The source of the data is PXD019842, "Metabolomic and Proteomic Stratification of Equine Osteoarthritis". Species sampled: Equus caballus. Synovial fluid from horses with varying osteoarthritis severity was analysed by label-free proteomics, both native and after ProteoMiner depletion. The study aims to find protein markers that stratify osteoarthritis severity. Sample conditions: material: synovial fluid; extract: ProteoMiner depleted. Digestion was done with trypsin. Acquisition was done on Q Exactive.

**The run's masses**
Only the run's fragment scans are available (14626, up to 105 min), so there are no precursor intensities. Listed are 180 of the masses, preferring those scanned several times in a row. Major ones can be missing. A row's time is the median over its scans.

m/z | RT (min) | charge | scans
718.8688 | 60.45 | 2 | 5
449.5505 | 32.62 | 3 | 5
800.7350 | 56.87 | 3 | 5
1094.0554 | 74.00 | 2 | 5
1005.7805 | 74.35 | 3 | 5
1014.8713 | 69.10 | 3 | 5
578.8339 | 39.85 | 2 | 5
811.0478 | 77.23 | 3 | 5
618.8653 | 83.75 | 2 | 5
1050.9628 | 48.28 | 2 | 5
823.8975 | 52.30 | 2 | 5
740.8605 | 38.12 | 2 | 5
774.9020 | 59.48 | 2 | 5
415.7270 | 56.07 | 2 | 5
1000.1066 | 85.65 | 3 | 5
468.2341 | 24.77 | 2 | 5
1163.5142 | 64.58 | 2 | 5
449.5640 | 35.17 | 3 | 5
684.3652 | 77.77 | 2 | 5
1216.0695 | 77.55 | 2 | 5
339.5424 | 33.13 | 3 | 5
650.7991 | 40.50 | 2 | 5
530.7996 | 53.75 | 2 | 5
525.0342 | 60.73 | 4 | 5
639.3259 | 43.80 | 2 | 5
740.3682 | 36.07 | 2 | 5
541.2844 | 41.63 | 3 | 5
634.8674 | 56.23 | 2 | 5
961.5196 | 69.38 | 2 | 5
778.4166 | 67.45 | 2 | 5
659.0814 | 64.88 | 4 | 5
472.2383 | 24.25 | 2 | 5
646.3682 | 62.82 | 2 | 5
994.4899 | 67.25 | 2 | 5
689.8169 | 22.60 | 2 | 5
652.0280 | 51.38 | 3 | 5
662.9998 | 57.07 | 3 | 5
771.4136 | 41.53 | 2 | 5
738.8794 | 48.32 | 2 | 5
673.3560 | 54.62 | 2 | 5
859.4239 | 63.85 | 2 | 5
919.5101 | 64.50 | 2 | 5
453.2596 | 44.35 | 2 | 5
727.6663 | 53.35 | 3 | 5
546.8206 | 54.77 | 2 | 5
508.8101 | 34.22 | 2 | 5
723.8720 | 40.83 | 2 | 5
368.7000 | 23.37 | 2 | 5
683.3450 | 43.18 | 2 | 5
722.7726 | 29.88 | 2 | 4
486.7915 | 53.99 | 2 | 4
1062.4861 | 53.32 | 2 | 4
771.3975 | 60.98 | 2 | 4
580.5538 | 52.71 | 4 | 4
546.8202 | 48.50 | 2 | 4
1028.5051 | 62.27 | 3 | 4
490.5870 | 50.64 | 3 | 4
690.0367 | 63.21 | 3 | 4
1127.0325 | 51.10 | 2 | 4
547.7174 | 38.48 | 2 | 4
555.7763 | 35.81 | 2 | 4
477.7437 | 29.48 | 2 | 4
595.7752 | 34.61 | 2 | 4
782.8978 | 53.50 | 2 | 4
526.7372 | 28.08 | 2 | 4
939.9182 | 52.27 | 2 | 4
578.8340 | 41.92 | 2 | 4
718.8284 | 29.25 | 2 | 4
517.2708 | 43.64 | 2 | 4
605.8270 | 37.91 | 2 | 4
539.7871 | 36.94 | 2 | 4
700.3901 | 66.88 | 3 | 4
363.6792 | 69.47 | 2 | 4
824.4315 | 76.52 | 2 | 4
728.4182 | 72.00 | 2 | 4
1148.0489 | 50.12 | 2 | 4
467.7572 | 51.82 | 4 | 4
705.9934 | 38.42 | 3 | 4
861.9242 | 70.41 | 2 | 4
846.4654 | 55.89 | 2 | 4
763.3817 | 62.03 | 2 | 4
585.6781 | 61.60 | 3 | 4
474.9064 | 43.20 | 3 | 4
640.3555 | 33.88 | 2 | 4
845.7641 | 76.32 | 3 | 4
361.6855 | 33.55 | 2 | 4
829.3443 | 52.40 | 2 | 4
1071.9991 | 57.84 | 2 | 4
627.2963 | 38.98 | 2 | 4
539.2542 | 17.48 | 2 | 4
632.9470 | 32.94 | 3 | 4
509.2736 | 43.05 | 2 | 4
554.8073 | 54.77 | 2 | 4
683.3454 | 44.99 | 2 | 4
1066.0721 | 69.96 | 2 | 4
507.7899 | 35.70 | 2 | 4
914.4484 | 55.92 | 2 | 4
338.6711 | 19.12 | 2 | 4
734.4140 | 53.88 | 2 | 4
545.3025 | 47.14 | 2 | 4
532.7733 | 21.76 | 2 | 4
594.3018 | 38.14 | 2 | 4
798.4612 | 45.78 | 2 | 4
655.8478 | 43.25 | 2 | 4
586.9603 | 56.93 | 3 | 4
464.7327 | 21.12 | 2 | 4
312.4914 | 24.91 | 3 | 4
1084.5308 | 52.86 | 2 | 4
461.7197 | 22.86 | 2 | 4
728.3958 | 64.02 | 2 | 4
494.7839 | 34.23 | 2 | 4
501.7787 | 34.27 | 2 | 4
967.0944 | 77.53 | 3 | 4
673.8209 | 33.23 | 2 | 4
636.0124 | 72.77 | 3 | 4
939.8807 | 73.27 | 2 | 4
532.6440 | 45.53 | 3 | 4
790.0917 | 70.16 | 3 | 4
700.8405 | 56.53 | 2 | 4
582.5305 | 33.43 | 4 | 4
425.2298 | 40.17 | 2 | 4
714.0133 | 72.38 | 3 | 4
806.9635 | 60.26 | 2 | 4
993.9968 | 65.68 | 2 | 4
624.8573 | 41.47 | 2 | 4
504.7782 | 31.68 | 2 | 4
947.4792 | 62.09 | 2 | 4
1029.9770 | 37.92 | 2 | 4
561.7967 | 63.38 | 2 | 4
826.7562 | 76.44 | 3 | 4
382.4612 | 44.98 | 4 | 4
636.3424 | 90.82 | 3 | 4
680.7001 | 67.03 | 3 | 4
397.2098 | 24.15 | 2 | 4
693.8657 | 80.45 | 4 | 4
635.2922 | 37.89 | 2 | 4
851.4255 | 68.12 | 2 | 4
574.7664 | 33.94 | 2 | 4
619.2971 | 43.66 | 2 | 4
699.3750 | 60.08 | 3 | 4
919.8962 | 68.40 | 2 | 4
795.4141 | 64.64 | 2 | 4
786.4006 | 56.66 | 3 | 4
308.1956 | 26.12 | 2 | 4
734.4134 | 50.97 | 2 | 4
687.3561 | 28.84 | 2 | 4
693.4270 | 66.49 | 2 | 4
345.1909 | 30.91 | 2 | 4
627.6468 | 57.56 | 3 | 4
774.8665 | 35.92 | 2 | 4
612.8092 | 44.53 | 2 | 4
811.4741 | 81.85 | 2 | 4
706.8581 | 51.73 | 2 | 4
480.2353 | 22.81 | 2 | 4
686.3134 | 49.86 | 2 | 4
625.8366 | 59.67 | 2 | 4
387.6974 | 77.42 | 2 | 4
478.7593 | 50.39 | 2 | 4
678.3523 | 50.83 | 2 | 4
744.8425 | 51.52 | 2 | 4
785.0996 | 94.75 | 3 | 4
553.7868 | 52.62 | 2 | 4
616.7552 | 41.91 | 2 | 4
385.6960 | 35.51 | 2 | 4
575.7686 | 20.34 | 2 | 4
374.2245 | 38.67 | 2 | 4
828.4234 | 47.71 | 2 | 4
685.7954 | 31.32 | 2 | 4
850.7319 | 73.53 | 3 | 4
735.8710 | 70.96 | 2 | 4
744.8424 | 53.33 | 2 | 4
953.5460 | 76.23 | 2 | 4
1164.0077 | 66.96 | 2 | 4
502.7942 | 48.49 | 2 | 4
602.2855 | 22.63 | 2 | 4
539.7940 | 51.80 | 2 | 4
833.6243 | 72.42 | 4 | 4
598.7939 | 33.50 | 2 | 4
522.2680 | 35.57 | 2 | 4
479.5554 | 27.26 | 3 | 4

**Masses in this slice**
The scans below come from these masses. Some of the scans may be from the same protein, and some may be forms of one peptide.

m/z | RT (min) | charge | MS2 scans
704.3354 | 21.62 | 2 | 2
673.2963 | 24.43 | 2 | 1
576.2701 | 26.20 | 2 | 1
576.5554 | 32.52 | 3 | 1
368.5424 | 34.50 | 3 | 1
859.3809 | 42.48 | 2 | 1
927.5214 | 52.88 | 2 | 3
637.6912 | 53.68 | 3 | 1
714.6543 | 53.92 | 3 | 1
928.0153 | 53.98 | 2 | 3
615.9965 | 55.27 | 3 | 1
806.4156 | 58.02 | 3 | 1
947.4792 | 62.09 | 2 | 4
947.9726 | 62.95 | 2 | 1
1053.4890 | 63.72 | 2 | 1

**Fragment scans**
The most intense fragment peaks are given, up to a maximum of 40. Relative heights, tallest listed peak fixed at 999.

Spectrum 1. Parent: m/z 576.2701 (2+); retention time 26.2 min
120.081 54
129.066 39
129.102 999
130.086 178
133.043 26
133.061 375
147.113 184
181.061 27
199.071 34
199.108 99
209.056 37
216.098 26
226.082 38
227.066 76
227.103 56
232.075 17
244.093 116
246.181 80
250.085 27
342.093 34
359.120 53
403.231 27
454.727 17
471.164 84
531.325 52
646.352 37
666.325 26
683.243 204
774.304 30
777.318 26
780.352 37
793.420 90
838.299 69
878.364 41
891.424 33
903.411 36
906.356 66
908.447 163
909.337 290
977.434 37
Candidates, best first:
1) DQDFN[Deamidated]REVK (0.99)
Fragment assignments: immonium F = 120.081, y1-H2O = 129.102, y1-NH3 = 130.086, y1 = 147.113, a2 = 216.098, b2-H2O = 226.082, b2-NH3 = 227.066, b2 = 244.093, y2 = 246.181, b3-NH3 = 342.093, b3 = 359.120, y7++ = 454.727, y4 = 531.325, y5 = 646.352, b6 = 777.318, y6 = 793.420, a7 = 878.364, y7-NH3 = 891.424, b7 = 906.356, y7 = 908.447

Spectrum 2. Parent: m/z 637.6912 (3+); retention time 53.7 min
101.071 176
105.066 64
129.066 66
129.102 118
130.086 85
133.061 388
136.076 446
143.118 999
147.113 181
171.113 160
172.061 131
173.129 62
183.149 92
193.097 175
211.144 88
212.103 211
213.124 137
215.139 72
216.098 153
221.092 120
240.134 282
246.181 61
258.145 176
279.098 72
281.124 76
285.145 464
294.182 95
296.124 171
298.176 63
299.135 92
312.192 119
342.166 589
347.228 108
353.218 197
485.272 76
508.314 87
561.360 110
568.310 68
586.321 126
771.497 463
Candidates, best first:
1) [Carbamidomethyl]-LSINTPNSQQPLTITVK (0.90)
Fragment assignments: immonium Q = 101.071, y1-H2O = 129.102, y1-NH3 = 130.086, a1 = 143.118, y1 = 147.113, b1 = 171.113, PL-CO internal = 183.149, PL internal = 211.144, PN internal = 212.103, LT internal = 215.139, NT internal = 216.098, b2-H2O = 240.134, y2 = 246.181, b2 = 258.145, PNS-H2O internal = 281.124, PLT-H2O internal = 294.182, PNS internal = 299.135, PLT internal = 312.192, y3 = 347.228, b3-H2O = 353.218, b4 = 485.272, y5 = 561.360, b5-H2O = 568.310, b5 = 586.321, y7 = 771.497

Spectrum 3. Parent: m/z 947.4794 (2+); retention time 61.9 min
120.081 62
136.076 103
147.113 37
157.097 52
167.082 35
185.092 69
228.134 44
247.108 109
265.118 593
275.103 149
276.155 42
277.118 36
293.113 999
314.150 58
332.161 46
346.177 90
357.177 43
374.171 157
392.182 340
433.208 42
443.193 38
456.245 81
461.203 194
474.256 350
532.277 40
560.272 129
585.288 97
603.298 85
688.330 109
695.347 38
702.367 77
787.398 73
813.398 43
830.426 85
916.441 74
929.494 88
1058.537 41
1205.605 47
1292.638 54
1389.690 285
Candidates, best first:
1) EYVLPSFEVQVEPTEK (0.99)
Fragment assignments: immonium F = 120.081, immonium Y = 136.076, y1 = 147.113, PS-CO internal = 157.097, PS-H2O internal = 167.082, PS internal = 185.092, VQ internal = 228.134, a2 = 265.118, b2-H2O = 275.103, y2 = 276.155, FE internal = 277.118, b2 = 293.113, PSF-H2O internal = 314.150, PSF internal = 332.161, EVQ internal = 357.177, b3-H2O = 374.171, b3 = 392.182, y4-H2O = 456.245, PSFE internal = 461.203, y4 = 474.256, PSFEV internal = 560.272, y5-H2O = 585.288, y5 = 603.298, PSFEVQ internal = 688.330, y12++ = 695.347, y6 = 702.367, y7-NH3 = 813.398, y7 = 830.426, y8 = 929.494, y9 = 1058.537, y10 = 1205.605, y11 = 1292.638, y12 = 1389.690

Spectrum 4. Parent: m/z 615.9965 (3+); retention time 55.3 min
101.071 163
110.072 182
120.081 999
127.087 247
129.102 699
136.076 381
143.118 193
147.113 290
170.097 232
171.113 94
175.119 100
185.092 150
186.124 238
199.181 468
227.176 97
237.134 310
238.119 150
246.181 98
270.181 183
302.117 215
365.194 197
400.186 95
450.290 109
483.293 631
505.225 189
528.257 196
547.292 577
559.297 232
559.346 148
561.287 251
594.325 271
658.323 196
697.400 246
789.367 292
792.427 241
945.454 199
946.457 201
Candidates, best first:
1) VHQYFNVGLIQPGM[Oxidation]VK (0.95)
Fragment assignments: immonium Q = 101.071, immonium H = 110.072, immonium F = 120.081, y1-H2O = 129.102, immonium Y = 136.076, GL-CO internal = 143.118, y1 = 147.113, GL internal = 171.113, LI-CO internal = 199.181, LI internal = 227.176, b2 = 237.134, y2 = 246.181, VGL internal = 270.181, PGM[Oxidation] internal = 302.117, b3 = 365.194, y5-CH4SO = 483.293, b4 = 528.257, y5 = 547.292, y6-NH3 = 658.323, b6 = 789.367, b8 = 945.454, b8 M+1 = 946.457

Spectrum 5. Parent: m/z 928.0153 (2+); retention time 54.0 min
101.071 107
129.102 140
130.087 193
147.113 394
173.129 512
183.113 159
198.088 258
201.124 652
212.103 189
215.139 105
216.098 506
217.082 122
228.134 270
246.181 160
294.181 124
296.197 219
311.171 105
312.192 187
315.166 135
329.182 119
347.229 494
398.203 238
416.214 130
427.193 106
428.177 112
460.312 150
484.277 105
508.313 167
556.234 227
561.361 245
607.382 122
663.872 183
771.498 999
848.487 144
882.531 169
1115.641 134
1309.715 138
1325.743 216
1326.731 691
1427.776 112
Compared with scan 2, this peptide measures about 56.04 Da lighter. The peaks in common include that scan's y1, y2, y3, y5 and y7.
Candidates, best first:
1) LSINTPNSQ[Deamidated]QPLTITVK (0.65)
2) LSINTPNSQQ[Deamidated]PLTITVK (0.25)
The peaks do not settle the modification site.
Fragment assignments (best match): immonium Q = 101.071, y1-H2O = 129.102, y1-NH3 = 130.087, y1 = 147.113, a2 = 173.129, b2-H2O = 183.113, NT-H2O internal = 198.088, b2 = 201.124, PN internal = 212.103, LT internal = 215.139, NT internal = 216.098, SQ[Deamidated] internal = 217.082, IN internal = 228.134, y2 = 246.181, PLT-H2O internal = 294.181, b3-H2O = 296.197, INT-H2O internal = 311.171, PLT internal = 312.192, SIN internal = 315.166, INT internal = 329.182, y3 = 347.229, SINT internal = 416.214, NTPN internal = 427.193, PNSQ[Deamidated] internal = 428.177, y4 = 460.312, PNSQ[Deamidated]Q internal = 556.234, y5 = 561.361, y12++ = 663.872, y7 = 771.498, y8-NH3 = 882.531, y10 = 1115.641, y12 = 1326.731, y13 = 1427.776

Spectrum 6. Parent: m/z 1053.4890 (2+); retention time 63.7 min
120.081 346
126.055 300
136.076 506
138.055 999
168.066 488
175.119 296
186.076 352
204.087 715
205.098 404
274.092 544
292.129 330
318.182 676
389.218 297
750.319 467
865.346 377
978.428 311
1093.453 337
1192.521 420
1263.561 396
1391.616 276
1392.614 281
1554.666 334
Candidates, best first:
1) GFLAYYQAVDLDEC[Carbamidomethyl]ASQR (0.99)
Fragment assignments: immonium F = 120.081, immonium Y = 136.076, y1 = 175.119, b2 = 205.098, YQ internal = 292.129, b3 = 318.182, b4 = 389.218, y6 = 750.319, y7 = 865.346, y8 = 978.428, y9 = 1093.453, y10 = 1192.521, y11 = 1263.561, y12 = 1391.616, y12 M+1 = 1392.614, y13 = 1554.666

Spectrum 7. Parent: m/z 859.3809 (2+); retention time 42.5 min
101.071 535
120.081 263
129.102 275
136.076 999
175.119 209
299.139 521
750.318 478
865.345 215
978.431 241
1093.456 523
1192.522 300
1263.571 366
Compared with scan 6, the neutral mass is about 388.22 Da lighter. Shared peaks include that scan's y1, y6, y7, y8, y9, y10 and y11.
Candidates, best first:
1) YYQAVDLDEC[Carbamidomethyl]ASQR (0.99)
Fragment assignments: immonium Q = 101.071, immonium Y = 136.076, y1 = 175.119, a2 = 299.139, y6 = 750.318, y7 = 865.345, y8 = 978.431, y9 = 1093.456, y10 = 1192.522, y11 = 1263.571

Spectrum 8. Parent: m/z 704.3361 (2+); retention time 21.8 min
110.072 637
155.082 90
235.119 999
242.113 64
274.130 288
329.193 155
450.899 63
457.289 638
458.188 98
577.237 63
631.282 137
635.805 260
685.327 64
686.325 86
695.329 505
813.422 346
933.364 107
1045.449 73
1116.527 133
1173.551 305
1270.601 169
Candidates, best first:
1) HPGSSEPGSDGPRK (0.90)
Fragment assignments: immonium H = 110.072, PG internal = 155.082, b2 = 235.119, PGS internal = 242.113, b3-H2O = 274.130, y4 = 457.289, PGSSE internal = 458.188, b6-H2O = 577.237, b13++ = 631.282, y13++ = 635.805, parent-H2O++ = 695.329, y8 = 813.422, b10-H2O = 933.364, y11 = 1116.527, y12 = 1173.551, y13 = 1270.601

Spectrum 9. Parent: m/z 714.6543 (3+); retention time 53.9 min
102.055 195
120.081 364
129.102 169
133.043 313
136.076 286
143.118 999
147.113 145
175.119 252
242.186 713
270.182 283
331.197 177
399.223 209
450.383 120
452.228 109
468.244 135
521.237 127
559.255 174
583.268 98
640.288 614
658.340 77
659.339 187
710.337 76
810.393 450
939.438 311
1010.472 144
Candidates, best first:
1) [Carbamidomethyl]-LVEC[Carbamidomethyl]LEGNC[Carbamidomethyl]AEGLGMNYR (0.70)
2) none of these (0.30)
Fragment assignments: immonium E = 102.055, immonium C(cam) = 133.043, immonium Y = 136.076, a1 = 143.118, y1 = 175.119, a2 = 242.186, b2 = 270.182, b3 = 399.223, y3 = 452.228, b4 = 559.255, y4 = 583.268, y5 = 640.288, y7 = 810.393, y8 = 939.438, y9 = 1010.472

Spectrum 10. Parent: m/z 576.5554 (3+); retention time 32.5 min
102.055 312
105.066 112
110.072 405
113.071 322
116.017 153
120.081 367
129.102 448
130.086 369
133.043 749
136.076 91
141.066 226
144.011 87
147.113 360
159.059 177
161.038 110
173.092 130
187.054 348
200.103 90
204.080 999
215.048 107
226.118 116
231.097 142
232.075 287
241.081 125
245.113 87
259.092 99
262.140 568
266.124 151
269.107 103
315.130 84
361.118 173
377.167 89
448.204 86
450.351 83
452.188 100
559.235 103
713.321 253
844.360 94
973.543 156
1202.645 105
Candidates, best first:
1) C[Carbamidomethyl]AEESC[Carbamidomethyl]FMHQADDK (0.99)
Fragment assignments: immonium E = 102.055, immonium H = 110.072, immonium F = 120.081, y1-H2O = 129.102, y1-NH3 = 130.086, a1 = 133.043, y1 = 147.113, QA internal = 200.103, a2 = 204.080, EE-CO internal = 231.097, b2 = 232.075, EE-H2O internal = 241.081, y2-NH3 = 245.113, EE internal = 259.092, y2 = 262.140, HQ internal = 266.124, MH internal = 269.107, QAD internal = 315.130, b3 = 361.118, y3 = 377.167, y4 = 448.204, HQAD internal = 452.188, y5-NH3 = 559.235, y6 = 713.321, y7 = 844.360

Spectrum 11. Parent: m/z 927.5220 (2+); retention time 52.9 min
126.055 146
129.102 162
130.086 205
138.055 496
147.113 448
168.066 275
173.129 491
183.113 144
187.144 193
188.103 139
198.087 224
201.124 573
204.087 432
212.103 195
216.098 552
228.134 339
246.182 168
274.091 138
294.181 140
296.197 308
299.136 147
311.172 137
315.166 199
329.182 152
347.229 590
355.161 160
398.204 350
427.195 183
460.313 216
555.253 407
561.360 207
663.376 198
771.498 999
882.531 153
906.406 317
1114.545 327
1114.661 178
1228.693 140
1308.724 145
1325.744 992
Against scan 2, this peptide measures about 57.02 Da lighter. Shared peaks include scan 2's y1, y2, y3, y5 and y7. Moved by the same mass: scan 2's b2 to 201.124.
Candidates, best first:
1) LSINTPNSQQPLTITVK (0.99)
Fragment assignments: y1-H2O = 129.102, y1-NH3 = 130.086, y1 = 147.113, a2 = 173.129, b2-H2O = 183.113, NT-CO internal = 188.103, NT-H2O internal = 198.087, b2 = 201.124, PN internal = 212.103, NT internal = 216.098, IN internal = 228.134, y2 = 246.182, b3-H2O = 296.197, PNS internal = 299.136, INT-H2O internal = 311.172, SIN internal = 315.166, INT internal = 329.182, y3 = 347.229, NTPN internal = 427.195, y4 = 460.313, PNSQQ internal = 555.253, y5 = 561.360, y12++ = 663.376, y7 = 771.498, y8-NH3 = 882.531, y11 = 1228.693, y12-NH3 = 1308.724, y12 = 1325.744

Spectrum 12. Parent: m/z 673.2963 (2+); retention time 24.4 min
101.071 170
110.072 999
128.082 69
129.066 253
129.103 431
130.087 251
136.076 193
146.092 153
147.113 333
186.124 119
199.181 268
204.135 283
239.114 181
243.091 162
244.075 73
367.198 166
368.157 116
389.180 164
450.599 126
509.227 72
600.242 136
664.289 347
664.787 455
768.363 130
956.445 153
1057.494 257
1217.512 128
Candidates, best first:
1) QC[Carbamidomethyl]TSTHLEYGK with a sodium ion in place of a proton (+21.982 Da) (unlocalised) (0.90)
Fragment assignments: a1 = 101.071, immonium H = 110.072, y1-H2O = 129.103, y1-NH3 = 130.087, immonium Y = 136.076, y1 = 147.113, y2-H2O = 186.124, y2 = 204.135, TH internal = 239.114, y3 = 367.198, b10++ = 600.242, parent-H2O++ = 664.289, parent-NH3++ = 664.787, y6 = 768.363, y8 = 956.445, y9 = 1057.494

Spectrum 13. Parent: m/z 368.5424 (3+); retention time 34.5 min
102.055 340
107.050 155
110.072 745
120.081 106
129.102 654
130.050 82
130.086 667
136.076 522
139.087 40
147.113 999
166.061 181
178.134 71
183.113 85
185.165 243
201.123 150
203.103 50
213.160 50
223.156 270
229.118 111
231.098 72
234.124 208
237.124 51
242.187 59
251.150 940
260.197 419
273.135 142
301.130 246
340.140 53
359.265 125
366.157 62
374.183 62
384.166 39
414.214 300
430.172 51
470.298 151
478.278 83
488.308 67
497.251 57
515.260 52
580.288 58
Candidates, best first:
1) LHYTTEVIK (0.99)
Fragment assignments: immonium E = 102.055, immonium H = 110.072, y1-H2O = 129.102, y1-NH3 = 130.086, immonium Y = 136.076, y1 = 147.113, VI-CO internal = 185.165, EV-CO internal = 201.123, TT internal = 203.103, VI internal = 213.160, a2 = 223.156, EV internal = 229.118, TE internal = 231.098, y2-H2O = 242.187, b2 = 251.150, y2 = 260.197, HY-CO internal = 273.135, HY internal = 301.130, y3 = 359.265, b3 = 414.214, y4-H2O = 470.298, y4 = 488.308, b4-H2O = 497.251, b4 = 515.260

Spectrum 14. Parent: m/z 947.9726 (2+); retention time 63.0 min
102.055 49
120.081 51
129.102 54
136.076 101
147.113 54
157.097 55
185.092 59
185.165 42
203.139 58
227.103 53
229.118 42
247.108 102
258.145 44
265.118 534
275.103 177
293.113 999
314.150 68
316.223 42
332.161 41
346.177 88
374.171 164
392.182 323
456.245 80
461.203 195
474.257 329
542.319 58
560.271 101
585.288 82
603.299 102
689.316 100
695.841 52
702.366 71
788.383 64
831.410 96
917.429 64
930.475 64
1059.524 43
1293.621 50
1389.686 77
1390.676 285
Against scan 3, the neutral mass is about 0.99 Da heavier. Shared peaks include that scan's b2, b3, y1, y4, y5 and y6. Moved by the same mass: scan 3's y7 to 831.410, y8 to 930.475, y9 to 1059.524, y11 to 1293.621, y12 to 1390.676.
Candidates, best first:
1) EYVLPSFEVQ[Deamidated]VEPTEK (0.99)
Fragment assignments: a1 = 102.055, immonium F = 120.081, y1-H2O = 129.102, immonium Y = 136.076, y1 = 147.113, PS-CO internal = 157.097, PS internal = 185.092, EP internal = 227.103, EV internal = 229.118, y2-H2O = 258.145, a2 = 265.118, b2-H2O = 275.103, b2 = 293.113, PSF-H2O internal = 314.150, PSF internal = 332.161, b3-H2O = 374.171, b3 = 392.182, y4-H2O = 456.245, PSFE internal = 461.203, y4 = 474.257, PSFEV internal = 560.271, y5-H2O = 585.288, y5 = 603.299, PSFEVQ[Deamidated] internal = 689.316, y12++ = 695.841, y6 = 702.366, y7 = 831.410, y8 = 930.475, y9 = 1059.524, y11 = 1293.621, y12 = 1390.676

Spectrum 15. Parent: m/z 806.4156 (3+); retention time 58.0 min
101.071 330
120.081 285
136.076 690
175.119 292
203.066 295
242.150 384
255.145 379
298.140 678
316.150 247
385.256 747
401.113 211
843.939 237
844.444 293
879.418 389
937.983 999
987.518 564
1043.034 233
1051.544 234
Candidates, best first:
1) DSLQVSTPLRNN[Deamidated]VIYSEDLPR (0.45)
2) DSLQVSTPLRN[Deamidated]NVIYSEDLPR (0.40)
3) none of these (0.15)
The peaks do not settle the modification site.
Fragment assignments (best match): immonium Q = 101.071, immonium Y = 136.076, y1 = 175.119, b2 = 203.066, LQ internal = 242.150, y2-NH3 = 255.145, b3-H2O = 298.140, b3 = 316.150, y3 = 385.256, y14++ = 843.939, y14++ M+1 = 844.444, y7 = 879.418, y16++ = 937.983, y17++ = 987.518, y18-NH3++ = 1043.034, y18++ = 1051.544

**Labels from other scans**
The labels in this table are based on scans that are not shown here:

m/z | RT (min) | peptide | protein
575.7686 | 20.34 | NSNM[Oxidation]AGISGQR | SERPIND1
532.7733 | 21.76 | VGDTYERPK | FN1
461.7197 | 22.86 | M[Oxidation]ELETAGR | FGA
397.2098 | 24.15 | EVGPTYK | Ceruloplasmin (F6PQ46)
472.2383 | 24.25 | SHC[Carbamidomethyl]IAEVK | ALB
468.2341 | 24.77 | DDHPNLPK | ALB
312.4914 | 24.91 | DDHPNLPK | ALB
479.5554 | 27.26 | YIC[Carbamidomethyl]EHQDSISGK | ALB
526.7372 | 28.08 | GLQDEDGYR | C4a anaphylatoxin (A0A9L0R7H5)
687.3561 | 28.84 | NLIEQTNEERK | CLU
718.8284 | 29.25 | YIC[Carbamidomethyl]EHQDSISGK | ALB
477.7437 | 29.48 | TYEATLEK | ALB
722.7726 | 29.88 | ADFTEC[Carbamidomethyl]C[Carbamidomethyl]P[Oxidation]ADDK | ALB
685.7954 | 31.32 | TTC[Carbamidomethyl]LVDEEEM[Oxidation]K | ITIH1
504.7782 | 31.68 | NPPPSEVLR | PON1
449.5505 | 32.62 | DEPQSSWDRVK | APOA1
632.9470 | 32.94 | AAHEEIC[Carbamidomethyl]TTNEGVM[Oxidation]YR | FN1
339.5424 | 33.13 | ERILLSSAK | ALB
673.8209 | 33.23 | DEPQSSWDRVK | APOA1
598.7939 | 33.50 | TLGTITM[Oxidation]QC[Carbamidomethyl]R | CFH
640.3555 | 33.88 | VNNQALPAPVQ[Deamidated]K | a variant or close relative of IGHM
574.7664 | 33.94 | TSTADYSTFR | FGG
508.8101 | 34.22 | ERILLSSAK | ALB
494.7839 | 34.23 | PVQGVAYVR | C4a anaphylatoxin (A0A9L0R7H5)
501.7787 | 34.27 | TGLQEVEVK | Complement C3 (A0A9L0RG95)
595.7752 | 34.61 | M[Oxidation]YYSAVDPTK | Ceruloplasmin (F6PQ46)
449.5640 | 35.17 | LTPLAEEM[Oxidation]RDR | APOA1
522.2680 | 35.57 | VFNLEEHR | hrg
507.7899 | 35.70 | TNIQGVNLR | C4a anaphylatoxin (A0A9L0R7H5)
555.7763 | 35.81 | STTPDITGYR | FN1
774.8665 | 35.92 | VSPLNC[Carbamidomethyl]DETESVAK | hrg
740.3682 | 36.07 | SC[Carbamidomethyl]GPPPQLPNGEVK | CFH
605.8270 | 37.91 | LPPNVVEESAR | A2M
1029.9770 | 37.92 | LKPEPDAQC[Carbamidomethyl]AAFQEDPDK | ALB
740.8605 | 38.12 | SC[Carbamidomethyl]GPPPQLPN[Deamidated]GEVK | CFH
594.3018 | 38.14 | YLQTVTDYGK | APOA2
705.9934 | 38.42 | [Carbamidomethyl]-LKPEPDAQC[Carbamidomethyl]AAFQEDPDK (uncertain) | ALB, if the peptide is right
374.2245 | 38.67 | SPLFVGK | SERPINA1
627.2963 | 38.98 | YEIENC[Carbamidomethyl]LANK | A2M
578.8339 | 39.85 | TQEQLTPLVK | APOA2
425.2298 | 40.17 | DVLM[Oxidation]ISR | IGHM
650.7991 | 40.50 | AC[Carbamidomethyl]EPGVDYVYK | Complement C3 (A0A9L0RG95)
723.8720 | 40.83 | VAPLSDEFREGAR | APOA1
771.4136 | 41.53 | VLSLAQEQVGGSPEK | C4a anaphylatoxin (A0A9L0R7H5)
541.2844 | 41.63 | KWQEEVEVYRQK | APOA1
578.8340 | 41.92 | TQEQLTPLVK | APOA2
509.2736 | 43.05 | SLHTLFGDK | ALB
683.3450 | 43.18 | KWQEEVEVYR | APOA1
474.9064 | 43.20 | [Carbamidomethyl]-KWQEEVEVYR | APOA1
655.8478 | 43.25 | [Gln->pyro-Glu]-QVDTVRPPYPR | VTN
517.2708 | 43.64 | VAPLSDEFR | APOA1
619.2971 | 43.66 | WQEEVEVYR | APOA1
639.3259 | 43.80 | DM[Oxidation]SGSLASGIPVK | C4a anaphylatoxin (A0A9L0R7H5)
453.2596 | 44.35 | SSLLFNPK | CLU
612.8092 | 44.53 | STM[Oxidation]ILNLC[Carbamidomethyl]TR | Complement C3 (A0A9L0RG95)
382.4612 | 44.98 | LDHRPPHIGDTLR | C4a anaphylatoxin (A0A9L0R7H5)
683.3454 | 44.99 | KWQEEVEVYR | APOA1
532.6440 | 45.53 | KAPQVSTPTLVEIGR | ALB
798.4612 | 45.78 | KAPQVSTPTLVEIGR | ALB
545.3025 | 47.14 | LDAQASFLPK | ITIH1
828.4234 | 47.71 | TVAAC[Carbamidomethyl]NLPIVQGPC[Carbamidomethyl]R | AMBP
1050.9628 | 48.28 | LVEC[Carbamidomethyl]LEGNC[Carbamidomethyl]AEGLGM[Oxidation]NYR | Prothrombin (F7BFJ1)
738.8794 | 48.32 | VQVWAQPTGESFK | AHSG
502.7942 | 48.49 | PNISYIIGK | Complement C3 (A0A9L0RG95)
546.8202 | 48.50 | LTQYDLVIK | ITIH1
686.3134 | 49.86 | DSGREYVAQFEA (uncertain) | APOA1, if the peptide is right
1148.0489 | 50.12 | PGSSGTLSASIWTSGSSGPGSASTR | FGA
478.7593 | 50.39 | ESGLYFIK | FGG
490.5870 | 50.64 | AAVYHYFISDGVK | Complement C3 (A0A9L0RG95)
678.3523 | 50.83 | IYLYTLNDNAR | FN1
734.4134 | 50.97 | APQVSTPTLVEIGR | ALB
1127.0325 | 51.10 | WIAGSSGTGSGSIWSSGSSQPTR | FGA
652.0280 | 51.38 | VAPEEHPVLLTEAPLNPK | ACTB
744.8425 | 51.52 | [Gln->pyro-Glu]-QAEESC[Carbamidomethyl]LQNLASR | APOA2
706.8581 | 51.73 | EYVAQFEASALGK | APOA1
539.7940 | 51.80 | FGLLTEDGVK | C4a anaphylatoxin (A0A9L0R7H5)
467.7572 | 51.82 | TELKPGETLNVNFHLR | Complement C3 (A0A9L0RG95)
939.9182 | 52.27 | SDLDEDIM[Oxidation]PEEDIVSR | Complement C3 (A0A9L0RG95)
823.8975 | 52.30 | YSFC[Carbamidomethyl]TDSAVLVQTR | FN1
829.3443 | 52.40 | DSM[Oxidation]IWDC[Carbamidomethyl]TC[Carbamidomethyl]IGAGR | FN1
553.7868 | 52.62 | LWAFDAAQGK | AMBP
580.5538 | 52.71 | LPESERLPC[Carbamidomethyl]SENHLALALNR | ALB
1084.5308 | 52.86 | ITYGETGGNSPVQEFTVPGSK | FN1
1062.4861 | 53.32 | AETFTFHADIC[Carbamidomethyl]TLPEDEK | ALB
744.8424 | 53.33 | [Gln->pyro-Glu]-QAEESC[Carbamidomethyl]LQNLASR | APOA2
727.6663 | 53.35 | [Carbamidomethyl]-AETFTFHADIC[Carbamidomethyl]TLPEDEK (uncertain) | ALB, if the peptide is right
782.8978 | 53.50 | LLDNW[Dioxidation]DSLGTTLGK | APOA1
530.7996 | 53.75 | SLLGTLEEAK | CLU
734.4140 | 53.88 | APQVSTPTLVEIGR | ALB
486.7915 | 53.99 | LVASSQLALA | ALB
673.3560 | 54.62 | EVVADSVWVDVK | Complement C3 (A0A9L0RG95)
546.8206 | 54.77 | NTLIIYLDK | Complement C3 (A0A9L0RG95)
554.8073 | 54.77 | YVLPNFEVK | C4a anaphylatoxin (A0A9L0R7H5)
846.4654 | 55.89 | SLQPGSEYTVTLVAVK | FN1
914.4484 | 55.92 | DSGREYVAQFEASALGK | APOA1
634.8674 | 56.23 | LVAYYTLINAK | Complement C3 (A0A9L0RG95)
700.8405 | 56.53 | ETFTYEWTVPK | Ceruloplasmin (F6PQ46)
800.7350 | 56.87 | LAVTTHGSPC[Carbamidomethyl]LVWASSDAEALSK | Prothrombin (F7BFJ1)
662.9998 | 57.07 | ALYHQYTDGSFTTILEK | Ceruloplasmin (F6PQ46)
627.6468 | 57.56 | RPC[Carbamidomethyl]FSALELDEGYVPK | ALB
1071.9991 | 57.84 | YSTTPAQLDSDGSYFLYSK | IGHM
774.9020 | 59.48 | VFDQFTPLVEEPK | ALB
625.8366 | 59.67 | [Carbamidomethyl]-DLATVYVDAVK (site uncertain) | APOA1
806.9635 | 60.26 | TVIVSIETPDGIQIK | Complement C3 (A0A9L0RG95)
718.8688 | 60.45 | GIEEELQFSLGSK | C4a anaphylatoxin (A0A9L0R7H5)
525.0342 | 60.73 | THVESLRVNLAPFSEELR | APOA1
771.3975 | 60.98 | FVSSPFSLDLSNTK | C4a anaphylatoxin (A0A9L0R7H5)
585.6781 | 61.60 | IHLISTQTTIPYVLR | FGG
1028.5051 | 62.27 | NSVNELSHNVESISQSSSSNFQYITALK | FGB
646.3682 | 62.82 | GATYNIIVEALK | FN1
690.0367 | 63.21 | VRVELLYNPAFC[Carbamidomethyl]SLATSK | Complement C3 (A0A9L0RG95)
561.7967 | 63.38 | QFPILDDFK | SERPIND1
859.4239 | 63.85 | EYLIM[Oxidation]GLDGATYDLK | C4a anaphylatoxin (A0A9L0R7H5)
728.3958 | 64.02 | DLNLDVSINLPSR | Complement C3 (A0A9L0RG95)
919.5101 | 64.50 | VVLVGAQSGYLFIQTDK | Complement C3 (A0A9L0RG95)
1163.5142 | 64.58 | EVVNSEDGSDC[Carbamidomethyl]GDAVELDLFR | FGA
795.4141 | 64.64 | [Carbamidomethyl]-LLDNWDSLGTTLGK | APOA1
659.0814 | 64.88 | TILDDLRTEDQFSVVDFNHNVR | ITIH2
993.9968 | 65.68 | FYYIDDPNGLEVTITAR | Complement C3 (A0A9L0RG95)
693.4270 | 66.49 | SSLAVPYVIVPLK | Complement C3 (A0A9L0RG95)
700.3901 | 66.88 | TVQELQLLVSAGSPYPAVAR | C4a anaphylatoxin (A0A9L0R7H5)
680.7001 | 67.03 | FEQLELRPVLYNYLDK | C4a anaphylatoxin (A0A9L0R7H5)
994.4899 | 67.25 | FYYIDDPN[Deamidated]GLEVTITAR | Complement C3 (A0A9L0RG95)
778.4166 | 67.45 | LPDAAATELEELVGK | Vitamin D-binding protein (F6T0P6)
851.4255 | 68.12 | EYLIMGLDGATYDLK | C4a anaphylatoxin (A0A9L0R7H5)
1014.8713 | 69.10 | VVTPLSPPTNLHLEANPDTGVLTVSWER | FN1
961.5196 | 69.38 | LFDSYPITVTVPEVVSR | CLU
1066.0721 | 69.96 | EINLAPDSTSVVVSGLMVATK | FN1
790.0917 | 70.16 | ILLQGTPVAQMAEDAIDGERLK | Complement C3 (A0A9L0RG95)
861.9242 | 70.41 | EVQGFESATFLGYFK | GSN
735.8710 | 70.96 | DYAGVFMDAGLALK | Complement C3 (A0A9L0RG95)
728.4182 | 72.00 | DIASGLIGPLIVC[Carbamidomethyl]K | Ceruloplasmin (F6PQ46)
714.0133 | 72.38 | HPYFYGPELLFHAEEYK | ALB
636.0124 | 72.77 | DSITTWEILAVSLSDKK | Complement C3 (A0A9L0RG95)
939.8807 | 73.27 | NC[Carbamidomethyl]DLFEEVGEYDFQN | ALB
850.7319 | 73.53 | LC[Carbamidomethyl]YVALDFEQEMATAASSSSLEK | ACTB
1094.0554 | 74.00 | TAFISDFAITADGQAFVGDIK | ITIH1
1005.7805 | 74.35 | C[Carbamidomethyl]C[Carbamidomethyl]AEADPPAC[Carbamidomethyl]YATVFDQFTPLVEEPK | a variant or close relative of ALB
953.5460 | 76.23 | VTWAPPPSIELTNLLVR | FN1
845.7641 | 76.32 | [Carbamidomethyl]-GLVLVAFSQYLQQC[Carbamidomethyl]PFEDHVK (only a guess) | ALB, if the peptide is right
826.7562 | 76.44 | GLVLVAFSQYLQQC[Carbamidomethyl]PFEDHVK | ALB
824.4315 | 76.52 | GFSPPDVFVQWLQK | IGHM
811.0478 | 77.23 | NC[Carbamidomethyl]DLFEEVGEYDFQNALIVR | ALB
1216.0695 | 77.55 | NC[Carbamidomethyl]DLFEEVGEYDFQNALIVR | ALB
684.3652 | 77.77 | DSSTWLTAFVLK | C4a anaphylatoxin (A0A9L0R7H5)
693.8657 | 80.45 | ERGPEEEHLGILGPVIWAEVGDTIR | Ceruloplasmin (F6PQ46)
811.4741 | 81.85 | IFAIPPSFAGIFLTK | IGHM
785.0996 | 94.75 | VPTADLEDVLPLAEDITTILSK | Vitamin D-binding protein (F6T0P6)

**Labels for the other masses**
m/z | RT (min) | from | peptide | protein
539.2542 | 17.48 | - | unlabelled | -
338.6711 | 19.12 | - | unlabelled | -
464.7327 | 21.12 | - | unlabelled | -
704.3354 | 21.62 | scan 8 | HPGSSEPGSDGPRK | FGA
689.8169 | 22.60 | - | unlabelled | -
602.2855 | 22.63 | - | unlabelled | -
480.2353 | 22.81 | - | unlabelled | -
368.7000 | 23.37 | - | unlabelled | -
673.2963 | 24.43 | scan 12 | QC[Carbamidomethyl]TSTHLEYGK with a sodium ion in place of a proton (+21.982 Da) (unlocalised) | CFH
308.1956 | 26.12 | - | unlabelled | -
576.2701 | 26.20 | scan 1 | DQDFN[Deamidated]REVK | Prothrombin (F7BFJ1)
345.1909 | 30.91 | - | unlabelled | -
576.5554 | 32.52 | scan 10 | C[Carbamidomethyl]AEESC[Carbamidomethyl]FMHQADDK | Complement C3 (A0A9L0RG95)
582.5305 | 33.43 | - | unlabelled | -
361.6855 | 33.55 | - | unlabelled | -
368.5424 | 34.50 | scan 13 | LHYTTEVIK | C1R
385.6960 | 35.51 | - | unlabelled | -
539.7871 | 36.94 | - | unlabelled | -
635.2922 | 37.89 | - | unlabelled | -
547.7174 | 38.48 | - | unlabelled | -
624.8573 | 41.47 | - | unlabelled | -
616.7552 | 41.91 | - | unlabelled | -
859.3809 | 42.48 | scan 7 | YYQAVDLDEC[Carbamidomethyl]ASQR | C1R
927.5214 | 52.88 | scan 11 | LSINTPNSQQPLTITVK | Complement C3 (A0A9L0RG95)
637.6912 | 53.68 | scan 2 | [Carbamidomethyl]-LSINTPNSQQPLTITVK | Complement C3 (A0A9L0RG95)
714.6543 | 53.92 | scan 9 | [Carbamidomethyl]-LVEC[Carbamidomethyl]LEGNC[Carbamidomethyl]AEGLGMNYR (uncertain) | Prothrombin (F7BFJ1), if the peptide is right
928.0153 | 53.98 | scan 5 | LSINTPNSQ[Deamidated]QPLTITVK (site uncertain) | Complement C3 (A0A9L0RG95)
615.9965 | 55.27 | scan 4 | VHQYFNVGLIQPGM[Oxidation]VK | Complement C3 (A0A9L0RG95)
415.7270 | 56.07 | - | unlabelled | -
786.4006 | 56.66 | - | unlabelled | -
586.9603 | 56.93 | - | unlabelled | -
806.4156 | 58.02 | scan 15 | DSLQVSTPLRNN[Deamidated]VIYSEDLPR (site uncertain) | PROS1
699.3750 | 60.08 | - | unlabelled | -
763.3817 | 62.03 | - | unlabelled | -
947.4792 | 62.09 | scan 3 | EYVLPSFEVQVEPTEK | Complement C3 (A0A9L0RG95)
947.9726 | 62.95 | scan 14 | EYVLPSFEVQ[Deamidated]VEPTEK | Complement C3 (A0A9L0RG95)
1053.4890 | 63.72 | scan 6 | GFLAYYQAVDLDEC[Carbamidomethyl]ASQR | C1R
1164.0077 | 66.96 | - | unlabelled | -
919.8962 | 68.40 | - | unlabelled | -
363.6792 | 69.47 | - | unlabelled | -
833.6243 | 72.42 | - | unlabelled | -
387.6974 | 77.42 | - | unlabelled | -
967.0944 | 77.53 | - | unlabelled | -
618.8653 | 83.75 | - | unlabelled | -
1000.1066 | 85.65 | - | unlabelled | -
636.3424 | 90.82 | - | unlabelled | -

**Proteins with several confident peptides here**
- Scans 2, 3, 4, 5, 10, 11 and 14: 4 peptides of Complement C3 (C3, A0A9L0RG95). These scans cover residues 299-314, 481-497, 1536-1551 and 1586-1599 of its 1736 residues.
- Scans 6, 7 and 13: 3 peptides of Complement C1r subcomponent (C1R, F6Z5L1). These scans cover residues 134-151 and 301-309 of its 706 residues.